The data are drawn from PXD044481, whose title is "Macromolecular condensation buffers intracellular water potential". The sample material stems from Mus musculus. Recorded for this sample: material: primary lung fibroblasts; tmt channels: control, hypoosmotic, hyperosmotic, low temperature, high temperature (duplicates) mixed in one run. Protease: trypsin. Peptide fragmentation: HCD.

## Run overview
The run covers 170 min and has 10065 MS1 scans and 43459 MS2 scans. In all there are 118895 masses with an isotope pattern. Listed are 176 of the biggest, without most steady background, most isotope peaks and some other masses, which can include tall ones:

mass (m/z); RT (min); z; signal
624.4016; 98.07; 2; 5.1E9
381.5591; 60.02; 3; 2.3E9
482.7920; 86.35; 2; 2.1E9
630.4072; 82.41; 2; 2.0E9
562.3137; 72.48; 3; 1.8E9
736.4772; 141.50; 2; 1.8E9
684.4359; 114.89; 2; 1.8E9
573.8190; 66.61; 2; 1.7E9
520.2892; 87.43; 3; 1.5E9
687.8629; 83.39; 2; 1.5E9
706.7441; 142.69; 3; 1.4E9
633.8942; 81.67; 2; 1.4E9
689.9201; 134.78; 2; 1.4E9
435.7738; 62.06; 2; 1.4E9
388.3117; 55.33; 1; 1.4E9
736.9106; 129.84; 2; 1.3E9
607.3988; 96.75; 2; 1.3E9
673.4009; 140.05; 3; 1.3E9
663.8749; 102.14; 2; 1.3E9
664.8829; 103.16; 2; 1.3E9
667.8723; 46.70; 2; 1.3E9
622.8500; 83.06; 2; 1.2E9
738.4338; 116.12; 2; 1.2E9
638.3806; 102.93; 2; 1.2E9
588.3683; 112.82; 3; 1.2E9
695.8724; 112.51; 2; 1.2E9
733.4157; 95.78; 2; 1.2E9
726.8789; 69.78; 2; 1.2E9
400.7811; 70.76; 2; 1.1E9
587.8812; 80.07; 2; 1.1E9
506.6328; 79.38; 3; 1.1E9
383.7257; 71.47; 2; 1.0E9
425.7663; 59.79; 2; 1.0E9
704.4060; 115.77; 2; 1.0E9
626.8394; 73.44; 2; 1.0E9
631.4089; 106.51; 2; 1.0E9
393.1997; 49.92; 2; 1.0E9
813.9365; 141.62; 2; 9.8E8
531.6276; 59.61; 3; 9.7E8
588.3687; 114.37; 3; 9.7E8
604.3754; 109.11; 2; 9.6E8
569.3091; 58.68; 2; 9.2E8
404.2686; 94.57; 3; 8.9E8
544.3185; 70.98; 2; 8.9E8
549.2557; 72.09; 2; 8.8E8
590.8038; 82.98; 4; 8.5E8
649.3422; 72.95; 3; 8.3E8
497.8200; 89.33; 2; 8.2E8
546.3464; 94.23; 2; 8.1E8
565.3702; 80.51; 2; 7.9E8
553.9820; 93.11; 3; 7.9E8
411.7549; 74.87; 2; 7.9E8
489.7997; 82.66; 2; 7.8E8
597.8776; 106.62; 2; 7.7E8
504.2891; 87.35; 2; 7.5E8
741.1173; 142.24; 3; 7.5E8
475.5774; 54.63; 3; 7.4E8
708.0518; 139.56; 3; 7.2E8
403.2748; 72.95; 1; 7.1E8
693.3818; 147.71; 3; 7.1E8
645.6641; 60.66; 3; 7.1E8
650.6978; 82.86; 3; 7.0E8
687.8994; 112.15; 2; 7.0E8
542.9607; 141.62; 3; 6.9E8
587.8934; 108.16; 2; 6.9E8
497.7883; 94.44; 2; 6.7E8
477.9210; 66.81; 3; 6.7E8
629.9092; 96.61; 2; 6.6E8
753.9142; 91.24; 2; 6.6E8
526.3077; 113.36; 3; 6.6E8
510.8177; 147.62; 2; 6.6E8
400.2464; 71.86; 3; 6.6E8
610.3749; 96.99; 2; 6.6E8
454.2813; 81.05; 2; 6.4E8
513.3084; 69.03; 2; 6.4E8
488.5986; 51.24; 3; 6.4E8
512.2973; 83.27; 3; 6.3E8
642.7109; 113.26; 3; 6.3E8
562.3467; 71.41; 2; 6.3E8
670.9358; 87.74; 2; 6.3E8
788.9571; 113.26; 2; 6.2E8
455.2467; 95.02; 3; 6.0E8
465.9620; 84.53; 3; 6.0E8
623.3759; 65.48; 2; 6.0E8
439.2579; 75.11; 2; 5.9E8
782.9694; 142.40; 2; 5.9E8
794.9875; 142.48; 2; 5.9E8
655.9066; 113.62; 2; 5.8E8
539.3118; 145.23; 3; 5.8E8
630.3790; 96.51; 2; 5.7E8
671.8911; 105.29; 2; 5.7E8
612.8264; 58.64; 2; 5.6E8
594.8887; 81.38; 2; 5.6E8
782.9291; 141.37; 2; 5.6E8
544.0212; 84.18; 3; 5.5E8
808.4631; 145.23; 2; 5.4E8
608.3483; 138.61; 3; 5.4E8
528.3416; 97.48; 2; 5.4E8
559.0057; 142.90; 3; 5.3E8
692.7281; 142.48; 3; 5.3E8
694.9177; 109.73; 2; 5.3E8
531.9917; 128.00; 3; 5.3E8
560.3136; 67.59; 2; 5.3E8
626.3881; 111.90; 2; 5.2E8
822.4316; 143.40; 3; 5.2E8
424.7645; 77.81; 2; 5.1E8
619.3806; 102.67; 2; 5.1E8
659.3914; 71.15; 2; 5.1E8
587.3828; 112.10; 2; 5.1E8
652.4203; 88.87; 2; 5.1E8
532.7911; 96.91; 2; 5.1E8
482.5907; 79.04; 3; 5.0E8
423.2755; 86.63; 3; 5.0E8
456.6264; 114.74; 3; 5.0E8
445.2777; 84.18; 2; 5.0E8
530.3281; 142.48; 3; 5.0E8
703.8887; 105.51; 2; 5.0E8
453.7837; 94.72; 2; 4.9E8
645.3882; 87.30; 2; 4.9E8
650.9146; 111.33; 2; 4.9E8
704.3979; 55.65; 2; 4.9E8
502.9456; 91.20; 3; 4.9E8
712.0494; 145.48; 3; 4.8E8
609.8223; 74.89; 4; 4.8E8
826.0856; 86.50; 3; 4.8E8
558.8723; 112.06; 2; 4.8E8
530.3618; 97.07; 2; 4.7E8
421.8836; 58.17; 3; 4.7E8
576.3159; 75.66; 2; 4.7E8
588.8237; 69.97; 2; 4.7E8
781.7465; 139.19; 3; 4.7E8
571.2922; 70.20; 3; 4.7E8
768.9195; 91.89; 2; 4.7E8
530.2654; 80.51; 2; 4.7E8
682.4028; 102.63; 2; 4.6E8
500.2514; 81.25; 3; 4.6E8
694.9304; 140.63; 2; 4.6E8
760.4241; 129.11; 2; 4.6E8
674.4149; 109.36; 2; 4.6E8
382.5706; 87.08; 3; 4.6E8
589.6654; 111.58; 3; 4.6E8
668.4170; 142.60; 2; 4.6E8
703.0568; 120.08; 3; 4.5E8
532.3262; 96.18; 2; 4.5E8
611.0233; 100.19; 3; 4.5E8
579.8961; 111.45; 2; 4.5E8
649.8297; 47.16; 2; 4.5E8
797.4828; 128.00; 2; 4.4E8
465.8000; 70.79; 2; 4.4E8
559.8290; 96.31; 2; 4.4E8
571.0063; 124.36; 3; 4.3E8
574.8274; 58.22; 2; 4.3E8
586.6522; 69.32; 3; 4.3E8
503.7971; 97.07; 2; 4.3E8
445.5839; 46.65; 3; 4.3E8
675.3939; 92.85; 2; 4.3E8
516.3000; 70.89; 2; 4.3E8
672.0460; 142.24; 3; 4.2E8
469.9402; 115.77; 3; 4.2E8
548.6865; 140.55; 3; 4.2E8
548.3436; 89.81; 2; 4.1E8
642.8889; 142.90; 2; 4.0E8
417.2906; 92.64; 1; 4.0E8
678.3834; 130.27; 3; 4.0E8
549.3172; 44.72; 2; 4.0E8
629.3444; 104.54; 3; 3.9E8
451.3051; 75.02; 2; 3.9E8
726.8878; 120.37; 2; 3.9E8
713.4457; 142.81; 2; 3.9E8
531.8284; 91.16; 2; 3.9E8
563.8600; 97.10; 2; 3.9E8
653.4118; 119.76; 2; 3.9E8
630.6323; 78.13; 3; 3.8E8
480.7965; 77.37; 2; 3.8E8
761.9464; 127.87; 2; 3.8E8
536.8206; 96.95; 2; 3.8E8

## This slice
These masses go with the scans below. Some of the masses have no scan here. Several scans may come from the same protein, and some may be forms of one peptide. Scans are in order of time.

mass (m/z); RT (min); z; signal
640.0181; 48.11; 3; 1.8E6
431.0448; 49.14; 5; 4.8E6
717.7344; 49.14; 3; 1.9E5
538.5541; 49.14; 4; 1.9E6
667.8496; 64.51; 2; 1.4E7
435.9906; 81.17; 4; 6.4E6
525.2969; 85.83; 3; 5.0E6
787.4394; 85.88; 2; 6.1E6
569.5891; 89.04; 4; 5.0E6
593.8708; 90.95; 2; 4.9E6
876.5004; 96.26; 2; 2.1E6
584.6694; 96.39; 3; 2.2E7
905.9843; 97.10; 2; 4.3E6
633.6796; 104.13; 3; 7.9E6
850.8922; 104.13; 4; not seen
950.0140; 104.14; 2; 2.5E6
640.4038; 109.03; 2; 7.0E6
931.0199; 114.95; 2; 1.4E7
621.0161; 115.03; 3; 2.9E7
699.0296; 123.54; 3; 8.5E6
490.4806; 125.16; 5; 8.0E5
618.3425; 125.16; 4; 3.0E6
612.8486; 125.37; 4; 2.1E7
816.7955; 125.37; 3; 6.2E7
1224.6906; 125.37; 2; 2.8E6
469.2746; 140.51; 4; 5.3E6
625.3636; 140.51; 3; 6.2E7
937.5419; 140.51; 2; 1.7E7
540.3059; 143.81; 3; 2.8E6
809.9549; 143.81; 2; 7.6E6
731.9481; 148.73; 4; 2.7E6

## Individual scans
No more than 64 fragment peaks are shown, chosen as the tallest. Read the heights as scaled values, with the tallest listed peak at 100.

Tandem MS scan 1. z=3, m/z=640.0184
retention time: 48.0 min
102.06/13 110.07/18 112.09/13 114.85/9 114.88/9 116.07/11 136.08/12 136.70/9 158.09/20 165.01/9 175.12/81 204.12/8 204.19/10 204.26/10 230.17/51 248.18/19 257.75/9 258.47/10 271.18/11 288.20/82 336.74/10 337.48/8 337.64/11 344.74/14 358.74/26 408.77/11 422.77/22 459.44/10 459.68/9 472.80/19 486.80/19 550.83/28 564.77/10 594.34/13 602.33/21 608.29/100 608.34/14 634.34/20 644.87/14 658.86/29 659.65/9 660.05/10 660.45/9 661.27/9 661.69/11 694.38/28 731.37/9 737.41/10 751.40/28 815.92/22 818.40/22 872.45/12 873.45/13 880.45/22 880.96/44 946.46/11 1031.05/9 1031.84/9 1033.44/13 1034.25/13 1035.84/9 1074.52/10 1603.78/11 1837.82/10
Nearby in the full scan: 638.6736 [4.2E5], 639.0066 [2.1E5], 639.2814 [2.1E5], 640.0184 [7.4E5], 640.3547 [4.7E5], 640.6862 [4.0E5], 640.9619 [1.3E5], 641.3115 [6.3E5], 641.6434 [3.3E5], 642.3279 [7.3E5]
Identified fragments: 175.12: y1; 288.20: y2; 602.33: y5; 731.37: y6; 818.40: y7; 946.46: y8; 1074.52: y9; 358.74: b2²⁺; 422.77: b3²⁺; 486.80: b4²⁺; 550.83: b5²⁺; 594.34: b6²⁺; 658.86: b7²⁺; 694.38: b8²⁺; 751.40: b9²⁺; 815.92: b10²⁺; 158.09: y1-NH3; 271.18: y2-NH3; 634.34: precursor-NH3³⁺; 102.06: imm. E; 112.09: imm. R-NH3; 230.17: intact tag
Best hit: (+229.16)-K(+229.16)EQQQSEANELR (confident, 99%)

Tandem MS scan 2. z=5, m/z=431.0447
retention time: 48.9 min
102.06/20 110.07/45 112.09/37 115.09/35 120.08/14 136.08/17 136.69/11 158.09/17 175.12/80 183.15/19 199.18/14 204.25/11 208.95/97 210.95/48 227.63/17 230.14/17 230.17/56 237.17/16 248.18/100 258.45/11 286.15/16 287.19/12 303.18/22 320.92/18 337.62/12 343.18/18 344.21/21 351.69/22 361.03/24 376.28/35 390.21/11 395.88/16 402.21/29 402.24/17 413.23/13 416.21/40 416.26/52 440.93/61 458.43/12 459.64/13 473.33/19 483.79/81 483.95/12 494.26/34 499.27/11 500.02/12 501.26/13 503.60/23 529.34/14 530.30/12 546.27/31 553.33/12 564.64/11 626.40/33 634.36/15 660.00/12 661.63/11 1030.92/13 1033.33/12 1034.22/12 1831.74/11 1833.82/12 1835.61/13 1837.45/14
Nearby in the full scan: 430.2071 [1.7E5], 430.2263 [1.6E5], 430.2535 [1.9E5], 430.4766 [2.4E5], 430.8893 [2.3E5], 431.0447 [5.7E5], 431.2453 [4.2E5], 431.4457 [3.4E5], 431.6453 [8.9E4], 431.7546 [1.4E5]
Identified fragments: 175.12: y1; 303.18: y2; 416.26: y3; 529.34: y4; 626.40: y5; 483.79: y8²⁺; 440.93: y11³⁺; 483.95: y12³⁺; 287.19: b1; 344.21: b2; 546.27: b4; 351.69: b5²⁺; 416.21: b6²⁺; 395.88: b9³⁺; 158.09: y1-NH3; 286.15: y2-NH3; 553.33: y9-NH3²⁺; 413.23: b3-H2O; 343.18: b5-NH3²⁺; 102.06: imm. E; 112.09: imm. R-NH3; 230.17: intact tag
Best hit: (+229.16)-GGSDREPTRPSRPILQR (confident, 99%)

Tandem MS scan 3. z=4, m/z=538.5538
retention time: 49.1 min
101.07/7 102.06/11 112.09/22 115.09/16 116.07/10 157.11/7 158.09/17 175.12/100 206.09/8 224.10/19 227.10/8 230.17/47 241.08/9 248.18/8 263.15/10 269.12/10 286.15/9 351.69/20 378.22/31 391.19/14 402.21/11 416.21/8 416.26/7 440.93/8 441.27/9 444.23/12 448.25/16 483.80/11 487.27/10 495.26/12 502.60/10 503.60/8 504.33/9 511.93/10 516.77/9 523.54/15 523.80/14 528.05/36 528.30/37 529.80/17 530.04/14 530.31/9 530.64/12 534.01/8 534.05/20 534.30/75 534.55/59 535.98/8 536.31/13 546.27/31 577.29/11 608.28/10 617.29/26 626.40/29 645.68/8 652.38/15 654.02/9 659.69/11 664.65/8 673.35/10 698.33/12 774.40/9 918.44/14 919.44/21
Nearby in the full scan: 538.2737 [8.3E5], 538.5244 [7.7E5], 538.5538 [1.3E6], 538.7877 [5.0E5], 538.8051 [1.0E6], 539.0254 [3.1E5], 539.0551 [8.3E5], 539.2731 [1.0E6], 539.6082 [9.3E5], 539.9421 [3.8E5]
Same neutral mass as scan 2, at another charge and at about the same time. The peaks in common include that scan's b4, b5²⁺, b6²⁺, y1, y3, y5, y8²⁺ and y11³⁺.
Identified fragments: 175.12: y1; 416.26: y3; 626.40: y5; 483.80: y8²⁺; 440.93: y11³⁺; 535.98: y13³⁺; 546.27: b4; 351.69: b5²⁺; 416.21: b6²⁺; 659.69: b16³⁺; 157.11: y1-H2O; 158.09: y1-NH3; 286.15: y2-NH3; 652.38: y11-NH3²⁺; 534.05: precursor-H2O⁴⁺; 534.30: precursor-NH3⁴⁺; 101.07: imm. Q; 102.06: imm. E; 112.09: imm. R-NH3; 230.17: intact tag; 441.27: y11³⁺ 13C; 534.55: precursor-NH3⁴⁺ 13C; 536.31: y13³⁺ 13C
Best hit: (+229.16)-GGSDREPTRPSRPILQR (probable, 90%)

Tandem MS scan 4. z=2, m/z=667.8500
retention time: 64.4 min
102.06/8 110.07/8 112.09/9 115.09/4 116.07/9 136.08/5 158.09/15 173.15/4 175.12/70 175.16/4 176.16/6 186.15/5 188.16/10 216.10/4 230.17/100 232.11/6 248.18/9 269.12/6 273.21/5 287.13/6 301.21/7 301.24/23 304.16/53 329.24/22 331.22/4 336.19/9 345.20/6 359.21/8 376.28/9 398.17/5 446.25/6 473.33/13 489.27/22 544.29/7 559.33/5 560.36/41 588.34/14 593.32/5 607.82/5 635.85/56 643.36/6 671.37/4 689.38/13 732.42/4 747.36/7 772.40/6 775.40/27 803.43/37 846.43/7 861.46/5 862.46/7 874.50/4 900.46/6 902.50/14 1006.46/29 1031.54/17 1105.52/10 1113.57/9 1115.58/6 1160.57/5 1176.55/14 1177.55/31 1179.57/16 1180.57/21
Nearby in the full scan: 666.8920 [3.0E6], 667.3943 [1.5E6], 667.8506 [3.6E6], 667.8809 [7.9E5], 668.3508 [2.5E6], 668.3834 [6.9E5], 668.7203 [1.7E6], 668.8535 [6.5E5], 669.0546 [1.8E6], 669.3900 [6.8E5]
Identified fragments: 175.12: y1; 304.16: y2; 747.36: y6; 846.43: y7; 1006.46: y8; 329.24: b1; 489.27: b2; 588.34: b3; 689.38: b4; 803.43: b5; 902.50: b6; 1031.54: b7; 1160.57: b8; 158.09: y1-NH3; 287.13: y2-NH3; 671.37: b4-H2O; 301.24: a1; 874.50: a6; 102.06: imm. E; 112.09: imm. R-NH3; 230.17: intact tag
Best hit: (+229.16)-VC(+57.02)VTNVEER (confident, 99%)

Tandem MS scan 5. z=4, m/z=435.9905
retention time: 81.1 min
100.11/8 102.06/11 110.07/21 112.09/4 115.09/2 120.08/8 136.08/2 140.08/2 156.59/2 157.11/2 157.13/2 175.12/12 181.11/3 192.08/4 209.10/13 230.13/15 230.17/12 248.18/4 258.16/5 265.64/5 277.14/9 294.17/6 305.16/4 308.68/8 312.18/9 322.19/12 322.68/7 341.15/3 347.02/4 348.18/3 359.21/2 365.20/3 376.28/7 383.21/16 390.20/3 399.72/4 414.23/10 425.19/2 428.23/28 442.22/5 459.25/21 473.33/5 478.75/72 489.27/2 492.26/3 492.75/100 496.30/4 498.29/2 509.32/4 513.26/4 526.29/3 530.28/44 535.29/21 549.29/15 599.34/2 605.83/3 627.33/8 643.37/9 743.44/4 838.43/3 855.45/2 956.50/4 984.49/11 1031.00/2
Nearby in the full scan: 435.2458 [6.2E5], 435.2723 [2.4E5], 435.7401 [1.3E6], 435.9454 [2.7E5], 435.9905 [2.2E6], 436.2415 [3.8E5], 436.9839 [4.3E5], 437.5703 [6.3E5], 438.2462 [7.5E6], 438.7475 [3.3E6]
Identified fragments: 322.19: y2; 459.25: y3; 230.13: y3²⁺; 530.28: y4; 265.64: y4²⁺; 643.37: y5; 359.21: b1; 258.16: b2²⁺; 322.68: b3²⁺; 399.72: b5²⁺; 855.45: b6; 428.23: b6²⁺; 984.49: b7; 492.75: b7²⁺; 549.29: b8²⁺; 605.83: b9²⁺; 305.16: y2-NH3; 442.22: y3-NH3; 513.26: y4-NH3; 498.29: b2-NH3; 627.33: b3-NH3; 838.43: b6-NH3; 956.50: a7; 181.11: int AH-CO; 209.10: int AH; 294.17: int HR; 341.15: int EPGG; 365.20: int AHR; 102.06: imm. E; 110.07: imm. H; 112.09: imm. R-NH3; 120.08: imm. F; 230.17: intact tag
Best hit: (+229.16)-EREPGGELLAHRF at M+1 (confident, 99%)

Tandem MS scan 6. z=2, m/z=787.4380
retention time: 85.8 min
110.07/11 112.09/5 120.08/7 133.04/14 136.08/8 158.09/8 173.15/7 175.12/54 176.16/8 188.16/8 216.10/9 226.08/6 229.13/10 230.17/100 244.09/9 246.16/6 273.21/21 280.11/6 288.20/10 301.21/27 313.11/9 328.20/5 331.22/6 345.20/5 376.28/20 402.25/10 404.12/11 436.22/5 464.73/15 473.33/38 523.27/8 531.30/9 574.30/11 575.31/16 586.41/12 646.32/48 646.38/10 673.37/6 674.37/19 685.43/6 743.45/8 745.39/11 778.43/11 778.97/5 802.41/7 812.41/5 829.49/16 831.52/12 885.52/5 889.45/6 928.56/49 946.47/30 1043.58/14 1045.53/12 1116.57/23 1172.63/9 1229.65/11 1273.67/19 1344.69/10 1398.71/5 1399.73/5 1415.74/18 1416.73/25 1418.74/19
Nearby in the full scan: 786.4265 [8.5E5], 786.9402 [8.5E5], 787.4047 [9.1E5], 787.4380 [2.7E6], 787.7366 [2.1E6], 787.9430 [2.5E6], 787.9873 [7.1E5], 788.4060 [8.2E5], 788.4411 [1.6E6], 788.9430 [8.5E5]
Identified fragments: 175.12: y1; 246.16: y2; 685.43: y7; 829.49: y9; 928.56: y10; 1043.58: y11; 1172.63: y12; 1273.67: y13; 301.21: b1; 402.25: b2; 531.30: b3; 646.32: b4; 745.39: b5; 802.41: b6; 889.45: b7; 946.47: b8; 1045.53: b9; 1116.57: b10; 1229.65: b11; 158.09: y1-NH3; 229.13: y2-NH3; 328.20: y3-NH3; 273.21: a1; 778.43: precursor-H2O²⁺; 112.09: imm. R-NH3; 230.17: intact tag
Best hit: (+229.16)-ATEDVGSGVALVAR (confident, 99%)

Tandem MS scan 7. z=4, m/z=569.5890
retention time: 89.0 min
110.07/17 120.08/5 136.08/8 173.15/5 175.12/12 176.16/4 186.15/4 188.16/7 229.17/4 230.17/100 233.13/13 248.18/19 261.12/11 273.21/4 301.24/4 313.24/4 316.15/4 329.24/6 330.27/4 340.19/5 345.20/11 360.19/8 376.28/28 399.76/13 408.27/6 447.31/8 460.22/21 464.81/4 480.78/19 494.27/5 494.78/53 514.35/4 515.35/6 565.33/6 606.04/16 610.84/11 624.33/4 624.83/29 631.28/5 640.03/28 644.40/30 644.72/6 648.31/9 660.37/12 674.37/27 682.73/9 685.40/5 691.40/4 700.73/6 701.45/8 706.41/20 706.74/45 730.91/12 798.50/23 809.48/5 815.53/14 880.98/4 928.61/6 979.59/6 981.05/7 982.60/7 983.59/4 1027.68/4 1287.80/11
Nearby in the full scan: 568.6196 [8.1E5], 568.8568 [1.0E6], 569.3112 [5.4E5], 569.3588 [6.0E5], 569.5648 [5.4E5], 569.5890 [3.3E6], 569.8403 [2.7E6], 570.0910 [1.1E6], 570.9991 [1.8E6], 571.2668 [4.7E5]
Identified fragments: 376.28: y1; 815.53: y5; 408.27: y5²⁺; 928.61: y6; 464.81: y6²⁺; 1027.68: y7; 514.35: y7²⁺; 1287.80: y9; 644.40: y9²⁺; 606.04: y12³⁺; 345.20: b1; 460.22: b2; 631.28: b4; 494.78: b5²⁺; 624.83: b7²⁺; 674.37: b8²⁺; 730.91: b9²⁺; 515.35: y2-NH3; 701.45: y4-NH3; 798.50: y5-NH3; 399.76: y5-NH3²⁺; 565.33: precursor-NH3⁴⁺; 233.13: int PY-CO; 261.12: int PY; 360.19: int PYV; 136.08: imm. Y; 230.17: intact tag
Best hit: (+229.16)-DDNGK(+229.16)PYVLPSVRK(+229.16) (confident, 99%)

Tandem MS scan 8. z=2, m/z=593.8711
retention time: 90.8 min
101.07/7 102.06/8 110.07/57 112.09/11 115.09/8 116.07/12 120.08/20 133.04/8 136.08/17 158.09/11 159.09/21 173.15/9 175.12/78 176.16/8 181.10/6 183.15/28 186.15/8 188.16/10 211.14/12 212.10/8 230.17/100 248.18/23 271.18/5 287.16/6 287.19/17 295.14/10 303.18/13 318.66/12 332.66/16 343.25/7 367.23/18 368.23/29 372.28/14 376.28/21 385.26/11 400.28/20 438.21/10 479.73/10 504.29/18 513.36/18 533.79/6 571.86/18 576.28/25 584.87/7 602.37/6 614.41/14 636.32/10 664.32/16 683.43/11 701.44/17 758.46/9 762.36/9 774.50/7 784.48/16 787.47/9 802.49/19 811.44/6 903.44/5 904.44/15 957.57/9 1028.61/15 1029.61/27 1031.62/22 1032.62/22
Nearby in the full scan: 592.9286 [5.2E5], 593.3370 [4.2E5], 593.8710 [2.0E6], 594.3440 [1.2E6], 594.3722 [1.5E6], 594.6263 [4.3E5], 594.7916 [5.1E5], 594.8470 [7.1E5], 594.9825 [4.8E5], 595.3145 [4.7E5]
Identified fragments: 175.12: y1; 385.26: y3; 787.47: y7; 287.19: b1; 400.28: b2; 513.36: b3; 614.41: b4; 701.44: b5; 802.49: b6; 158.09: y1-NH3; 271.18: y2-NH3; 368.23: y3-NH3; 683.43: b5-H2O; 784.48: b6-H2O; 372.28: a2; 774.50: a6; 584.87: precursor-H2O²⁺; 112.09: imm. R-NH3; 230.17: intact tag
Best hit: (+229.16)-GILTSTPIR (confident, 99%)

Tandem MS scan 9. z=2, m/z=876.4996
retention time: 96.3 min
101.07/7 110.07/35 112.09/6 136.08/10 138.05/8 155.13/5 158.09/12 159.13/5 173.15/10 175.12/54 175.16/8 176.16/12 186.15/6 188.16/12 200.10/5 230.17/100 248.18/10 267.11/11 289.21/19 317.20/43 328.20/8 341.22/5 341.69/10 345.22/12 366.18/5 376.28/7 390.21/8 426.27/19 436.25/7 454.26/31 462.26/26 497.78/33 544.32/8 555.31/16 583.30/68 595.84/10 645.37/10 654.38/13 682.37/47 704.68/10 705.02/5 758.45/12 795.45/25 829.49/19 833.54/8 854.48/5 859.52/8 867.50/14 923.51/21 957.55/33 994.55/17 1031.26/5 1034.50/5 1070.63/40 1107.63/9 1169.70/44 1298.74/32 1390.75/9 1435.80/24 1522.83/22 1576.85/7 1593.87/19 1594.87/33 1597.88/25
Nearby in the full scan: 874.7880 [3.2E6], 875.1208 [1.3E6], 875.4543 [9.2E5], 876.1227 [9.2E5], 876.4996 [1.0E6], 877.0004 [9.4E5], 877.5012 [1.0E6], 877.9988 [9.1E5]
Identified fragments: 175.12: y1; 345.22: y3; 544.32: y5; 645.37: y6; 758.45: y7; 829.49: y8; 957.55: y9; 1070.63: y10; 1169.70: y11; 1298.74: y12; 1435.80: y13; 317.20: b1; 454.26: b2; 583.30: b3; 682.37: b4; 795.45: b5; 923.51: b6; 994.55: b7; 497.78: b7²⁺; 1107.63: b8; 158.09: y1-NH3; 328.20: y3-NH3; 436.25: b2-H2O; 595.84: b9-H2O²⁺; 1390.75: b11-NH3; 289.21: a1; 426.27: a2; 555.31: a3; 654.38: a4; 867.50: precursor-H2O²⁺; 200.10: int QA; 267.11: int HE; 341.22: int VIQ; 366.18: int HEV; 101.07: imm. Q; 110.07: imm. H; 112.09: imm. R-NH3; 230.17: intact tag
Best hit: (+229.16)-SHEVIQALTAQGIR (confident, 99%)

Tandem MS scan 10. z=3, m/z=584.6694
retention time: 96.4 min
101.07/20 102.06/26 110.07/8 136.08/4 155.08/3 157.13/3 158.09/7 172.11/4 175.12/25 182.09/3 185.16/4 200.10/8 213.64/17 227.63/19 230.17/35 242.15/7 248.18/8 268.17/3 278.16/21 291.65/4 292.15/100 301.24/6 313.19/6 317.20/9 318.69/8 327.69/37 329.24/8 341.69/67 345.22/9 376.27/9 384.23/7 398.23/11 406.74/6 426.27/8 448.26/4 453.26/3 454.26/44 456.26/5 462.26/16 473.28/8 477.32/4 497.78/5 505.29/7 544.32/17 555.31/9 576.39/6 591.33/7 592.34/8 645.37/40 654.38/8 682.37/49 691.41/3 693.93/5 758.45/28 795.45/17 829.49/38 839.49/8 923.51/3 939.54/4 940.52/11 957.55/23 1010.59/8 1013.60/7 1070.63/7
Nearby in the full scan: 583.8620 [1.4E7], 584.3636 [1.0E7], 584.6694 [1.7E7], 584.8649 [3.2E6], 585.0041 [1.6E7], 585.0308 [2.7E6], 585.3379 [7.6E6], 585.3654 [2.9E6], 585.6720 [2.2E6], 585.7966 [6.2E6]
The same neutral mass as scan 9, at another charge and at about the same time. Shared peaks include that scan's y1, y3, y5, y6, y7, y8, y9 and y10.
Identified fragments: 175.12: y1; 345.22: y3; 473.28: y4; 544.32: y5; 645.37: y6; 758.45: y7; 829.49: y8; 957.55: y9; 1070.63: y10; 317.20: b1; 454.26: b2; 227.63: b2²⁺; 292.15: b3²⁺; 682.37: b4; 341.69: b4²⁺; 795.45: b5; 398.23: b5²⁺; 923.51: b6; 462.26: b6²⁺; 497.78: b7²⁺; 158.09: y1-NH3; 456.26: y4-NH3; 939.54: y9-H2O; 940.52: y9-NH3; 453.26: b6-H2O²⁺; 426.27: a2; 555.31: a3; 654.38: a4; 172.11: int QA-CO; 200.10: int QA; 242.15: int IQ; 313.19: int IQA; 101.07: imm. Q; 102.06: imm. E; 110.07: imm. H; 230.17: intact tag
Best hit: (+229.16)-SHEVIQALTAQGIR (confident, 99%)

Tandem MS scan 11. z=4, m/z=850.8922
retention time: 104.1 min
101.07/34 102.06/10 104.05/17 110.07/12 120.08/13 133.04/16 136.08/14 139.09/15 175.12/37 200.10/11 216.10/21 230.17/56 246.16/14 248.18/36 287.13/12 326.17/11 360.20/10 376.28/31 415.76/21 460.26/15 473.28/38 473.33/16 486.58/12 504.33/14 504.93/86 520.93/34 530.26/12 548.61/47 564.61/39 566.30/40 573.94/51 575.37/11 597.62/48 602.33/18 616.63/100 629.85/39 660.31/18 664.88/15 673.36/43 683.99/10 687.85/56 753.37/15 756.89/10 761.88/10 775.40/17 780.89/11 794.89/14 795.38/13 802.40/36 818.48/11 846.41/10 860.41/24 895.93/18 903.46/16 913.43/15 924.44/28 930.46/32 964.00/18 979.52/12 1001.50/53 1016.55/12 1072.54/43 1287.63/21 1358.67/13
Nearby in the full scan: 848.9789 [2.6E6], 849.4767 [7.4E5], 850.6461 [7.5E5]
Identified fragments: 175.12: y1; 246.16: y2; 360.20: y3; 473.28: y4; 602.33: y5; 673.36: y6; 802.40: y7; 930.46: y8; 1001.50: y9; 1072.54: y10; 1287.63: y12; 1358.67: y13; 415.76: b3²⁺; 566.30: b6²⁺; 687.85: b8²⁺; 753.37: b9²⁺; 913.43: y8-NH3; 287.13: int ASQ; 101.07: imm. Q; 102.06: imm. E; 104.05: imm. M; 230.17: intact tag
Best hit: (+229.16)-K(+229.16)QDDADQDMMMAGM(+15.99)ASQAAQEAELNAR (unlikely, 35%); or (+229.16)-K(+229.16)QDDADQDMMM(+15.99)AGMASQAAQEAELNAR (unlikely, 30%); or (+229.16)-K(+229.16)QDDADQDMM(+15.99)MAGMASQAAQEAELNAR (unlikely, 30%)
Localization is not certain.

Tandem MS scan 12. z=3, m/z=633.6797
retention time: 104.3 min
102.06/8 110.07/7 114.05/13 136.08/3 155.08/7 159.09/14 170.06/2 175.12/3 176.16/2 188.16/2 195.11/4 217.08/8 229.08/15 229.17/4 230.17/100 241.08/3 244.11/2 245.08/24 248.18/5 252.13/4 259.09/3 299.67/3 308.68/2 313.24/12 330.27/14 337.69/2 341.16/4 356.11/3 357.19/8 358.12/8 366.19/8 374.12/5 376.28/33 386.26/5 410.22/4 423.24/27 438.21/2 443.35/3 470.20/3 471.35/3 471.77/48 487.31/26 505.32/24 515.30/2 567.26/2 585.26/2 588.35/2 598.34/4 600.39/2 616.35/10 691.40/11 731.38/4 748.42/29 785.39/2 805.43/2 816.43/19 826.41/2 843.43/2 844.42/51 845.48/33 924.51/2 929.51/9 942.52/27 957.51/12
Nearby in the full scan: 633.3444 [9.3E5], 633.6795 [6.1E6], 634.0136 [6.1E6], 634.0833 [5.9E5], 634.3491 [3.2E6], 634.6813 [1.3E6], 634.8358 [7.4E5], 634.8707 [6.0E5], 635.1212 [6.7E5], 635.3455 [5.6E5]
Identified fragments: 376.28: y1; 505.32: y2; 691.40: y3; 748.42: y4; 845.48: y5; 423.24: y5²⁺; 942.52: y6; 471.77: y6²⁺; 114.05: b1; 229.08: b2; 358.12: b3; 844.42: b5; 957.51: b6; 487.31: y2-H2O; 337.69: y3-NH3²⁺; 924.51: y6-H2O; 826.41: b5-H2O; 816.43: a5; 929.51: a6; 155.08: int PG; 195.11: int PP; 217.08: int DE-CO; 241.08: int EE-H2O; 244.11: int GW; 245.08: int DE; 252.13: int PPG; 259.09: int EE; 341.16: int PGW; 356.11: int DEE-H2O; 374.12: int DEE; 438.21: int PPGW; 443.35: int K(+229.16)L-CO; 470.20: int PGWE; 471.35: int K(+229.16)L; 567.26: int PPGWE; 598.34: int EEK(+229.16)-H2O; 600.39: int EK(+229.16)L; 616.35: int EEK(+229.16); 731.38: int DEEK(+229.16); 102.06: imm. E; 159.09: imm. W; 230.17: intact tag
Best hit: (+42.01)-ADEEK(+229.16)LPPGWEK(+229.16) (confident, 99%)

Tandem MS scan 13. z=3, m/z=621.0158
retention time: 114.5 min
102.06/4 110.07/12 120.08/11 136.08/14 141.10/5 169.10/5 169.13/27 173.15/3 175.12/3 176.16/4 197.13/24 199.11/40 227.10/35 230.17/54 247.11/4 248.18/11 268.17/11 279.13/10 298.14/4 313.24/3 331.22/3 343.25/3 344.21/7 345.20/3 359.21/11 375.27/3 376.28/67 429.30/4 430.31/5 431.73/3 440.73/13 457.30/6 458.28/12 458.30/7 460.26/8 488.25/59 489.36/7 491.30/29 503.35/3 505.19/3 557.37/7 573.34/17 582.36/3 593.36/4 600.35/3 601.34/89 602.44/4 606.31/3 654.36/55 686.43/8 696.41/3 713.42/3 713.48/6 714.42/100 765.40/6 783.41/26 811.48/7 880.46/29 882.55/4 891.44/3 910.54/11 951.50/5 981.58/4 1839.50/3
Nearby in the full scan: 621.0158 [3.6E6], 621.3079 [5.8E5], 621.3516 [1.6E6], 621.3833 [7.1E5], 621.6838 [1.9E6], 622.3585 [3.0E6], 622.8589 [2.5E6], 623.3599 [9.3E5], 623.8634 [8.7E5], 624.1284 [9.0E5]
Identified fragments: 376.28: y1; 491.30: y2; 654.36: y3; 783.41: y4; 880.46: y5; 440.73: y5²⁺; 951.50: y6; 359.21: b1; 488.25: b2; 601.34: b3; 714.42: b4; 811.48: b5; 910.54: b6; 981.58: b7; 765.40: y4-H2O; 431.73: y5-H2O²⁺; 696.41: b4-H2O; 331.22: a1; 460.26: a2; 573.34: a3; 686.43: a4; 882.55: a6; 141.10: int AP-CO; 169.10: int AP; 169.13: int PV-CO; 197.13: int PV; 199.11: int PE-CO; 227.10: int PE; 268.17: int PVA; 298.14: int APE; 505.19: int PEYD; 102.06: imm. E; 136.08: imm. Y; 230.17: intact tag
Best hit: (+229.16)-EEIIPVAPEYDK(+229.16) (confident, 99%)

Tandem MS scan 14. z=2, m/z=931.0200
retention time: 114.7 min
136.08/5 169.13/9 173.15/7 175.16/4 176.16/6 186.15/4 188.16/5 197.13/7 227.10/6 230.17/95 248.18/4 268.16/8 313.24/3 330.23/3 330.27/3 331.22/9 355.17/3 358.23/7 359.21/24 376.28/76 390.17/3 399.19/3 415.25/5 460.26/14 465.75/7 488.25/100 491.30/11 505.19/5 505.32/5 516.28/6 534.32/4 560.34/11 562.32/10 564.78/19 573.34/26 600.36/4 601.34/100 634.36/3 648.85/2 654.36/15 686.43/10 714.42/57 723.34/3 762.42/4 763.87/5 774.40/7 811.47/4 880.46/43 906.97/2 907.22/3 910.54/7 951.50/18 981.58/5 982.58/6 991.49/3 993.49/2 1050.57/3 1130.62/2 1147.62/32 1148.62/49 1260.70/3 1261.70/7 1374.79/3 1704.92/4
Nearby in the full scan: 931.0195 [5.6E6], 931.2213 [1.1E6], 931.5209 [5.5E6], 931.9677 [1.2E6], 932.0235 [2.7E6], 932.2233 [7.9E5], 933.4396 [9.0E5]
The same neutral mass as scan 13, in a different charge state and at about the same time. Shared peaks include that scan's b5, b6, b7, y1, y2, y3, y5 and y6.
Identified fragments: 376.28: y1; 491.30: y2; 654.36: y3; 880.46: y5; 951.50: y6; 1050.57: y7; 1147.62: y8; 1260.70: y9; 359.21: b1; 488.25: b2; 601.34: b3; 714.42: b4; 811.47: b5; 910.54: b6; 981.58: b7; 331.22: a1; 460.26: a2; 573.34: a3; 686.43: a4; 169.13: int PV-CO; 197.13: int PV; 227.10: int PE; 268.16: int PVA; 390.17: int PEY; 505.19: int PEYD; 136.08: imm. Y; 230.17: intact tag; 982.58: b7 13C
Best hit: (+229.16)-EEIIPVAPEYDK(+229.16) (confident, 99%)

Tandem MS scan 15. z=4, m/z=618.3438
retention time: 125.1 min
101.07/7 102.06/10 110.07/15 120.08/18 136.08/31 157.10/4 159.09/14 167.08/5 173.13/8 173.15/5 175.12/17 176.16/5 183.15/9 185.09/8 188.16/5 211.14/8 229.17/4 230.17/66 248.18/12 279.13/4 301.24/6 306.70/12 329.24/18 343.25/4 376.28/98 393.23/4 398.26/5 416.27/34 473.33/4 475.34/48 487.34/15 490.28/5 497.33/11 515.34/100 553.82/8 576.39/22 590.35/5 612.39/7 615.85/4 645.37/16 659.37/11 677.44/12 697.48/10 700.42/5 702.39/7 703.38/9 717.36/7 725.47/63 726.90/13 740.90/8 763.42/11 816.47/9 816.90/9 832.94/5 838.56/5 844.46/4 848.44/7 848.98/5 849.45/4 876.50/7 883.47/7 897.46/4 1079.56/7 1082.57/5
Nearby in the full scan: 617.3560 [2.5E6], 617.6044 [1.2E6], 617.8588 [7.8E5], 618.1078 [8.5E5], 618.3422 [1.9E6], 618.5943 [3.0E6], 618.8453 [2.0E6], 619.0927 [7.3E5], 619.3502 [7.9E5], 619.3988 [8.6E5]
Identified fragments: 376.28: y1; 475.34: y2; 576.39: y3; 677.44: y4; 717.36: y11²⁺; 816.90: y13²⁺; 329.24: b1; 416.27: b2; 515.34: b3; 612.39: b4; 725.47: b5; 838.56: b6; 398.26: b2-H2O; 497.33: b3-H2O; 301.24: a1; 487.34: a3; 697.48: a5; 157.10: int PS-CO; 167.08: int PS-H2O; 183.15: int PL-CO; 185.09: int PS; 211.14: int PL; 101.07: imm. Q; 136.08: imm. Y; 230.17: intact tag
Best hit: (+229.16)-VSVPLIAQGNSYPSETTVK(+229.16) with a sodium ion in place of a proton (+21.982 Da) (unlocalised) (probable, 90%)

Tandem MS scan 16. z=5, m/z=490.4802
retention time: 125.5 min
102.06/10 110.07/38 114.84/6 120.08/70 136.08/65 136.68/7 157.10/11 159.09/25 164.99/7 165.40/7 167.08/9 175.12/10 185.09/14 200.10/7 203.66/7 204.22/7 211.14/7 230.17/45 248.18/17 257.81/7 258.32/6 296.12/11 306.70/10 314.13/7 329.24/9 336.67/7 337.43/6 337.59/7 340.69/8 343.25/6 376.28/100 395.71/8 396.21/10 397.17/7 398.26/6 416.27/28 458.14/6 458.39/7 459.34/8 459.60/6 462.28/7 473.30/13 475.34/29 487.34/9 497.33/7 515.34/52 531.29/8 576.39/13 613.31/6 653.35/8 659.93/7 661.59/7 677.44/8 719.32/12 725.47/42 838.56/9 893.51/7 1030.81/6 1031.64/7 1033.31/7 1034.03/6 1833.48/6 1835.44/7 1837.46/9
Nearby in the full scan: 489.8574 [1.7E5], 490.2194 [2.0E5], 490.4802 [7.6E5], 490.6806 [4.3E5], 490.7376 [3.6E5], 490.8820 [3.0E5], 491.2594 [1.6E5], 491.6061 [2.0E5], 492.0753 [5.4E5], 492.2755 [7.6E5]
Compared with scan 15, the neutral mass is about 21.98 Da lighter. Shared peaks include scan 15's b2, b3, b5, b6, y1, y2, y3 and y4.
Identified fragments: 376.28: y1; 475.34: y2; 576.39: y3; 677.44: y4; 893.51: y6; 329.24: b1; 416.27: b2; 515.34: b3; 725.47: b5; 838.56: b6; 398.26: b2-H2O; 497.33: b3-H2O; 487.34: a3; 157.10: int PS-CO; 167.08: int PS-H2O; 185.09: int PS; 200.10: int AQ; 211.14: int PL; 296.12: int PSE-H2O; 314.13: int PSE; 102.06: imm. E; 136.08: imm. Y; 230.17: intact tag
Best hit: (+229.16)-VSVPLIAQGNSYPSETTVK(+229.16) (confident, 99%)

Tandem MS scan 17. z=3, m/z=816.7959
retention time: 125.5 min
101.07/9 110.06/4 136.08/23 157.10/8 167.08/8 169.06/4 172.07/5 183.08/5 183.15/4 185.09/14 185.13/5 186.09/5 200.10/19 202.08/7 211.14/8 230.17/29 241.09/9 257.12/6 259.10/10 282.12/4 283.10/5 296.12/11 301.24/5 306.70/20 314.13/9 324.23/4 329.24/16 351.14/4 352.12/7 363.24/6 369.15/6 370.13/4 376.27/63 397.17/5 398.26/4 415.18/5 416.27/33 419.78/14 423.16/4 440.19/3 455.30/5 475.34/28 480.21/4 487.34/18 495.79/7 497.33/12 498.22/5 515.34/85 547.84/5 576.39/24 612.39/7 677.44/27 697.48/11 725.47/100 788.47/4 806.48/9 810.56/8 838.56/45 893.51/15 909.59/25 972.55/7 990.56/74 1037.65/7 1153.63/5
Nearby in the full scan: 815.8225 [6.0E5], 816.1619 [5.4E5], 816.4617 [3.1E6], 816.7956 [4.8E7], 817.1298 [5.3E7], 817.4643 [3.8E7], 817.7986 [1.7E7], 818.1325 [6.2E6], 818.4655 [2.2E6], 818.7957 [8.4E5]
The same neutral mass as scan 16, at another charge and at about the same time. Recurring here: scan 16's b3, b5, b6, y1, y2, y3, y4 and y6.
Identified fragments: 376.27: y1; 475.34: y2; 576.39: y3; 677.44: y4; 806.48: y5; 893.51: y6; 990.56: y7; 495.79: y7²⁺; 1153.63: y8; 329.24: b1; 416.27: b2; 515.34: b3; 612.39: b4; 725.47: b5; 838.56: b6; 909.59: b7; 1037.65: b8; 788.47: y5-H2O; 972.55: y7-H2O; 398.26: b2-H2O; 497.33: b3-H2O; 301.24: a1; 487.34: a3; 697.48: a5; 810.56: a6; 157.10: int PS-CO; 167.08: int PS-H2O; 172.07: int GN; 183.15: int PL-CO; 185.09: int PS; 185.13: int IA; 186.09: int QG; 200.10: int AQ; 202.08: int NS; 211.14: int PL; 241.09: int GNS-H2O; 257.12: int AQG; 259.10: int GNS; 296.12: int PSE-H2O; 314.13: int PSE; 324.23: int PLI; 415.18: int PSET; 101.07: imm. Q; 136.08: imm. Y; 230.17: intact tag
Best hit: (+229.16)-VSVPLIAQGNSYPSETTVK(+229.16) (confident, 99%)

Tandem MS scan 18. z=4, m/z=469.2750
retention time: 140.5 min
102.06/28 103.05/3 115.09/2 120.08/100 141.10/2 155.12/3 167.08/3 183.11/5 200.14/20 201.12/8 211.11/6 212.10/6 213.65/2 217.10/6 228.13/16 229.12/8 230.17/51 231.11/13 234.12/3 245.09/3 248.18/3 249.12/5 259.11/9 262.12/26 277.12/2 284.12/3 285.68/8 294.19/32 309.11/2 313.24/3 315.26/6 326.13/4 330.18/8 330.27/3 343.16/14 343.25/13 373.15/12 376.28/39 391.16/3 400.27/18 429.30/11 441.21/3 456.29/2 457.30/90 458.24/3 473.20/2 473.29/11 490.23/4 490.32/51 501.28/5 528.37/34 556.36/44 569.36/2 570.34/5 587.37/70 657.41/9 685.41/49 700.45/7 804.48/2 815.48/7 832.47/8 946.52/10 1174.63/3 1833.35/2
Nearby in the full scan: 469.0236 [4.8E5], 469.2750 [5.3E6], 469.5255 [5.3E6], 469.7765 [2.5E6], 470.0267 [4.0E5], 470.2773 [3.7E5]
Identified fragments: 376.28: y1; 490.32: y2; 587.37: y3; 294.19: y3²⁺; 700.45: y4; 815.48: y5; 343.25: b1; 400.27: b2; 457.30: b3; 556.36: b4; 685.41: b5; 832.47: b6; 946.52: b7; 1174.63: b9; 473.29: y2-NH3; 569.36: y3-H2O; 570.34: y3-NH3; 285.68: y3-NH3²⁺; 315.26: a1; 429.30: a3; 528.37: a4; 657.41: a5; 804.48: a6; 200.14: int NI-CO; 201.12: int VE-CO; 211.11: int VE-H2O; 212.10: int PN; 228.13: int NI; 229.12: int VE; 234.12: int FN-CO; 249.12: int EF-CO; 259.11: int EF-H2O; 262.12: int FN; 277.12: int EF; 343.16: int NID; 373.15: int EFN-H2O; 391.16: int EFN; 490.23: int VEFN; 102.06: imm. E; 120.08: imm. F; 230.17: intact tag
Best hit: (+229.16)-LGGVEFNIDLPNK(+229.16) (confident, 99%)

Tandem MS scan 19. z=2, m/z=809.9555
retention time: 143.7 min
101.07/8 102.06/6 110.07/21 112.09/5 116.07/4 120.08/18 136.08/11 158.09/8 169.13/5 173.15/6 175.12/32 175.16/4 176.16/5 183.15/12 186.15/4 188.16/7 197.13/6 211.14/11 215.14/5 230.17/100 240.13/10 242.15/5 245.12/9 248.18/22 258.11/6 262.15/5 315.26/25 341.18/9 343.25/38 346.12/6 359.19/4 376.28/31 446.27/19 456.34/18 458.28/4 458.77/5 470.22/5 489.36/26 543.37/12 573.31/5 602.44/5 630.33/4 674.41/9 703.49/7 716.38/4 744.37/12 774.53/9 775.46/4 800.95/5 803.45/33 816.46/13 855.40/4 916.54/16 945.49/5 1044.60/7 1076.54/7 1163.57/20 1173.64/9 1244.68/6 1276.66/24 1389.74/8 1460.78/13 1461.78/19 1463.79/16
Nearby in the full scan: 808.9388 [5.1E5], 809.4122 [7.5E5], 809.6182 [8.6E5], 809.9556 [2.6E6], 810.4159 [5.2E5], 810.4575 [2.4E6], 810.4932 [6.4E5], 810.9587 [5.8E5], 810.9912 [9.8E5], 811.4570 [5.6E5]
Identified fragments: 175.12: y1; 262.15: y2; 446.27: y4; 816.46: y7; 945.49: y8; 1076.54: y9; 1163.57: y10; 1276.66: y11; 343.25: b1; 456.34: b2; 543.37: b3; 674.41: b4; 803.45: b5; 916.54: b6; 1044.60: b7; 1173.64: b8; 1244.68: b9; 158.09: y1-NH3; 245.12: y2-NH3; 315.26: a1; 775.46: a5; 800.95: precursor-H2O²⁺; 242.15: int LQ; 258.11: int QE; 101.07: imm. Q; 102.06: imm. E; 112.09: imm. R-NH3; 230.17: intact tag
Best hit: (+229.16)-LLSMELQEALSR (confident, 99%)

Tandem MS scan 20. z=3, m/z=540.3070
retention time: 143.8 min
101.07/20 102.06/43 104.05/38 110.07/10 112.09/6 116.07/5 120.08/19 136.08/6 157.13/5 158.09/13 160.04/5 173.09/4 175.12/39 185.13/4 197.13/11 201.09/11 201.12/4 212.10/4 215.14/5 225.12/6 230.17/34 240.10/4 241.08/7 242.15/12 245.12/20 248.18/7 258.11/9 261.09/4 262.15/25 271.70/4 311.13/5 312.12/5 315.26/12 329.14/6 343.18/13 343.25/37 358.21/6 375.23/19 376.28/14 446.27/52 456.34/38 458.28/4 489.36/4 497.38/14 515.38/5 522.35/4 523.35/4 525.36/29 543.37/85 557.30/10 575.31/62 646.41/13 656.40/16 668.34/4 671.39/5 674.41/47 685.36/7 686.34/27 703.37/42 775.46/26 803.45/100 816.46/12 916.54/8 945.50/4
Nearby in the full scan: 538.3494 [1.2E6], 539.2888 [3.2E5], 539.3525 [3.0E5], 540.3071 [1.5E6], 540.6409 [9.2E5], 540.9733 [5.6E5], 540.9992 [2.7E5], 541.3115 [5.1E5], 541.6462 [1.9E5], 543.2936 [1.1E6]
The same neutral mass as scan 19, in a different charge state and at about the same time. Shared peaks include that scan's b4, b5, b6, y1, y2, y4, y7 and y8.
Identified fragments: 175.12: y1; 262.15: y2; 375.23: y3; 446.27: y4; 575.31: y5; 703.37: y6; 816.46: y7; 945.50: y8; 343.25: b1; 456.34: b2; 543.37: b3; 674.41: b4; 803.45: b5; 916.54: b6; 158.09: y1-NH3; 245.12: y2-NH3; 358.21: y3-NH3; 557.30: y5-H2O; 685.36: y6-H2O; 686.34: y6-NH3; 343.18: y6-H2O²⁺; 525.36: b3-H2O; 656.40: b4-H2O; 315.26: a1; 515.38: a3; 646.41: a4; 775.46: a5; 157.13: int AL-CO; 173.09: int EA-CO; 185.13: int AL; 201.09: int EA; 201.12: int LS; 240.10: int QE-H2O; 242.15: int LQ; 258.11: int QE; 261.09: int ME; 311.13: int QEA-H2O; 329.14: int QEA; 101.07: imm. Q; 102.06: imm. E; 104.05: imm. M; 112.09: imm. R-NH3; 230.17: intact tag
Best hit: (+229.16)-LLSMELQEALSR (confident, 99%)

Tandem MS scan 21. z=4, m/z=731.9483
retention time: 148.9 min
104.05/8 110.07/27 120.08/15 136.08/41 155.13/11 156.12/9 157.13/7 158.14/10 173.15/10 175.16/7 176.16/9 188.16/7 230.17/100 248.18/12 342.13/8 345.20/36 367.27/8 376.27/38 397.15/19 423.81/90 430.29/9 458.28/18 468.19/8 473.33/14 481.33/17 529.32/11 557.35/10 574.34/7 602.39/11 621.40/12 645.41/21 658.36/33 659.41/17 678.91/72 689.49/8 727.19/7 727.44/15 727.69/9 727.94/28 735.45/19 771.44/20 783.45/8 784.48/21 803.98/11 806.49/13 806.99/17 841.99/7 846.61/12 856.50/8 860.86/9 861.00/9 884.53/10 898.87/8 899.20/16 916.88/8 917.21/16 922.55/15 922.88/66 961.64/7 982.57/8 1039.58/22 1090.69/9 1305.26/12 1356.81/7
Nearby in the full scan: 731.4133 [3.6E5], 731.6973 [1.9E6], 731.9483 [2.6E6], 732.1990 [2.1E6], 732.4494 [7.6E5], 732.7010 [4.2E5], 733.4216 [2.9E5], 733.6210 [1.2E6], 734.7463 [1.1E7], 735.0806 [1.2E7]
Identified fragments: 376.27: y1; 367.27: y2²⁺; 846.61: y3; 423.81: y3²⁺; 961.64: y4; 481.33: y4²⁺; 1090.69: y5; 602.39: y6²⁺; 659.41: y7²⁺; 727.94: y8²⁺; 784.48: y9²⁺; 841.99: y10²⁺; 345.20: b1; 458.28: b2; 529.32: b3; 658.36: b4; 771.44: b5; 884.53: b6; 621.40: b7²⁺; 1356.81: b8; 678.91: b8²⁺; 735.45: b9²⁺; 803.98: b10²⁺; 861.00: b11²⁺; 574.34: b11³⁺; 1039.58: b14²⁺; 430.29: a2; 727.19: precursor-H2O⁴⁺; 727.44: precursor-NH3⁴⁺; 110.07: imm. H; 230.17: intact tag; 727.69: precursor-NH3⁴⁺ 13C
Best hit: (+229.16)-DIAEIIK(+229.16)DIHNLEDIK(+229.16)K(+229.16) at M+1 (confident, 99%)

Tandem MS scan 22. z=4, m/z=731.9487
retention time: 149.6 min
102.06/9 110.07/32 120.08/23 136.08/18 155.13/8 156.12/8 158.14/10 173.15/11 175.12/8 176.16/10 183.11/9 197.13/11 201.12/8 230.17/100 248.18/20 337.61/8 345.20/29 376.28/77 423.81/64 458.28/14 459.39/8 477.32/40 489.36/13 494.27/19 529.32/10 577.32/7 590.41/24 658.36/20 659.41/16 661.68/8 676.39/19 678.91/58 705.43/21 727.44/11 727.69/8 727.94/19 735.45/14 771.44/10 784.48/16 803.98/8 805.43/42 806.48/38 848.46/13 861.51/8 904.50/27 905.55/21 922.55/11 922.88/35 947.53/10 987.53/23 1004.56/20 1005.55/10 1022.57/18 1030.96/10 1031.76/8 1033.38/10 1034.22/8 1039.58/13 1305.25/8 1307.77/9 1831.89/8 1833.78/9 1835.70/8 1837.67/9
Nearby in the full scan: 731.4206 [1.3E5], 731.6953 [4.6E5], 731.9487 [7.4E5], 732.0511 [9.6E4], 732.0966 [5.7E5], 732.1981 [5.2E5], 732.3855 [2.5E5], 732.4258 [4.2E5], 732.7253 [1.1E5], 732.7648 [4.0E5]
Identified fragments: 376.28: y1; 423.81: y3²⁺; 659.41: y7²⁺; 727.94: y8²⁺; 784.48: y9²⁺; 345.20: b1; 458.28: b2; 529.32: b3; 658.36: b4; 771.44: b5; 678.91: b8²⁺; 735.45: b9²⁺; 803.98: b10²⁺; 1039.58: b14²⁺; 727.44: precursor-NH3⁴⁺; 102.06: imm. E; 110.07: imm. H; 230.17: intact tag; 727.69: precursor-NH3⁴⁺ 13C
Best hit: (+229.16)-DIAEIIK(+229.16)DIHNLEDIK(+229.16)K(+229.16) at M+1 (confident, 98%)

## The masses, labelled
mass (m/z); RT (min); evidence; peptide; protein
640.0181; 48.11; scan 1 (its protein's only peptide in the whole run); (+229.16)-K(+229.16)EQQQSEANELR; Gkap1 (rests on one peptide)
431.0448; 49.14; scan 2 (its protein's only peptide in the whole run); (+229.16)-GGSDREPTRPSRPILQR; Otud7b (rests on one peptide)
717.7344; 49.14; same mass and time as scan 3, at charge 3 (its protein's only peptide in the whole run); (+229.16)-GGSDREPTRPSRPILQR; Otud7b (rests on one peptide)
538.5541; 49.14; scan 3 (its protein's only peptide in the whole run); (+229.16)-GGSDREPTRPSRPILQR; Otud7b (rests on one peptide)
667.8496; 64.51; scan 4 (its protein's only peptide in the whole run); (+229.16)-VC(+57.02)VTNVEER; Arhgap29 (rests on one peptide)
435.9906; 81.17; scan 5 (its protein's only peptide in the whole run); (+229.16)-EREPGGELLAHRF at M+1; Otud7b (rests on one peptide)
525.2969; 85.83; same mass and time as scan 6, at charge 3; (+229.16)-ATEDVGSGVALVAR; Amdhd2
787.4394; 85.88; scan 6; (+229.16)-ATEDVGSGVALVAR; Amdhd2
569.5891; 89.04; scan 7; (+229.16)-DDNGK(+229.16)PYVLPSVRK(+229.16); Got2
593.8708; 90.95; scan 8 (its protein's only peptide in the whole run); (+229.16)-GILTSTPIR; Blzf1 (rests on one peptide)
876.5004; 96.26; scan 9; (+229.16)-SHEVIQALTAQGIR; Amdhd2
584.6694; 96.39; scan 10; (+229.16)-SHEVIQALTAQGIR; Amdhd2
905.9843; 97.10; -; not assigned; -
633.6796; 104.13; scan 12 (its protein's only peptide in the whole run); (+42.01)-ADEEK(+229.16)LPPGWEK(+229.16); Pin1 (rests on one peptide)
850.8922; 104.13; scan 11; (+229.16)-K(+229.16)QDDADQDMMMAGM(+15.99)ASQAAQEAELNAR (site uncertain); Lamc1
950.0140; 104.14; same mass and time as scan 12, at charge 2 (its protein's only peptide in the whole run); (+42.01)-ADEEK(+229.16)LPPGWEK(+229.16); Pin1 (rests on one peptide)
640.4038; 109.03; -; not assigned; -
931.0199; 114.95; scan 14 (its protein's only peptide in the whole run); (+229.16)-EEIIPVAPEYDK(+229.16); Acadm (rests on one peptide)
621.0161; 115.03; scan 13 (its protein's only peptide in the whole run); (+229.16)-EEIIPVAPEYDK(+229.16); Acadm (rests on one peptide)
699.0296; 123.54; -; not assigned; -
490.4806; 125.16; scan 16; (+229.16)-VSVPLIAQGNSYPSETTVK(+229.16); Lamc1
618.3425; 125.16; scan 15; (+229.16)-VSVPLIAQGNSYPSETTVK(+229.16) with a sodium ion in place of a proton (+21.982 Da); the site is not settled; Lamc1
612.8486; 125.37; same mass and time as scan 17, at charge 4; (+229.16)-VSVPLIAQGNSYPSETTVK(+229.16); Lamc1
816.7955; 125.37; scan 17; (+229.16)-VSVPLIAQGNSYPSETTVK(+229.16); Lamc1
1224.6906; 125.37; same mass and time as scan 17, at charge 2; (+229.16)-VSVPLIAQGNSYPSETTVK(+229.16); Lamc1
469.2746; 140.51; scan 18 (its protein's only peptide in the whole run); (+229.16)-LGGVEFNIDLPNK(+229.16); Atox1 (rests on one peptide)
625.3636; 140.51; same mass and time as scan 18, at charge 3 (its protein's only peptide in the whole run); (+229.16)-LGGVEFNIDLPNK(+229.16); Atox1 (rests on one peptide)
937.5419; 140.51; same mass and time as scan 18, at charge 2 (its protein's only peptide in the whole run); (+229.16)-LGGVEFNIDLPNK(+229.16); Atox1 (rests on one peptide)
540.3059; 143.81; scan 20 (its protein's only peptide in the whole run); (+229.16)-LLSMELQEALSR; Cnpy4 (rests on one peptide)
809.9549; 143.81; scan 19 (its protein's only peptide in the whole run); (+229.16)-LLSMELQEALSR; Cnpy4 (rests on one peptide)
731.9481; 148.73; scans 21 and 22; (+229.16)-DIAEIIK(+229.16)DIHNLEDIK(+229.16)K(+229.16) at M+1; Lamc1

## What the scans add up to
- Scans 2, 3 and 5: 2 peptides of OTU domain-containing protein 7B (Otud7b, B2RUR8). These scans cover residues 69-85 and 828-840 of its 840 residues.
- Scans 6, 9 and 10: 2 peptides of N-acetylglucosamine-6-phosphate deacetylase (Amdhd2, Q8JZV7). These scans cover residues 83-96 and 193-206 of its 409 residues.
- Scans 11, 15, 16, 17, 21 and 22: 3 peptides of Laminin subunit gamma-1 (Lamc1, P02468). These scans cover residues 602-620, 1476-1502 and 1576-1592 of its 1607 residues.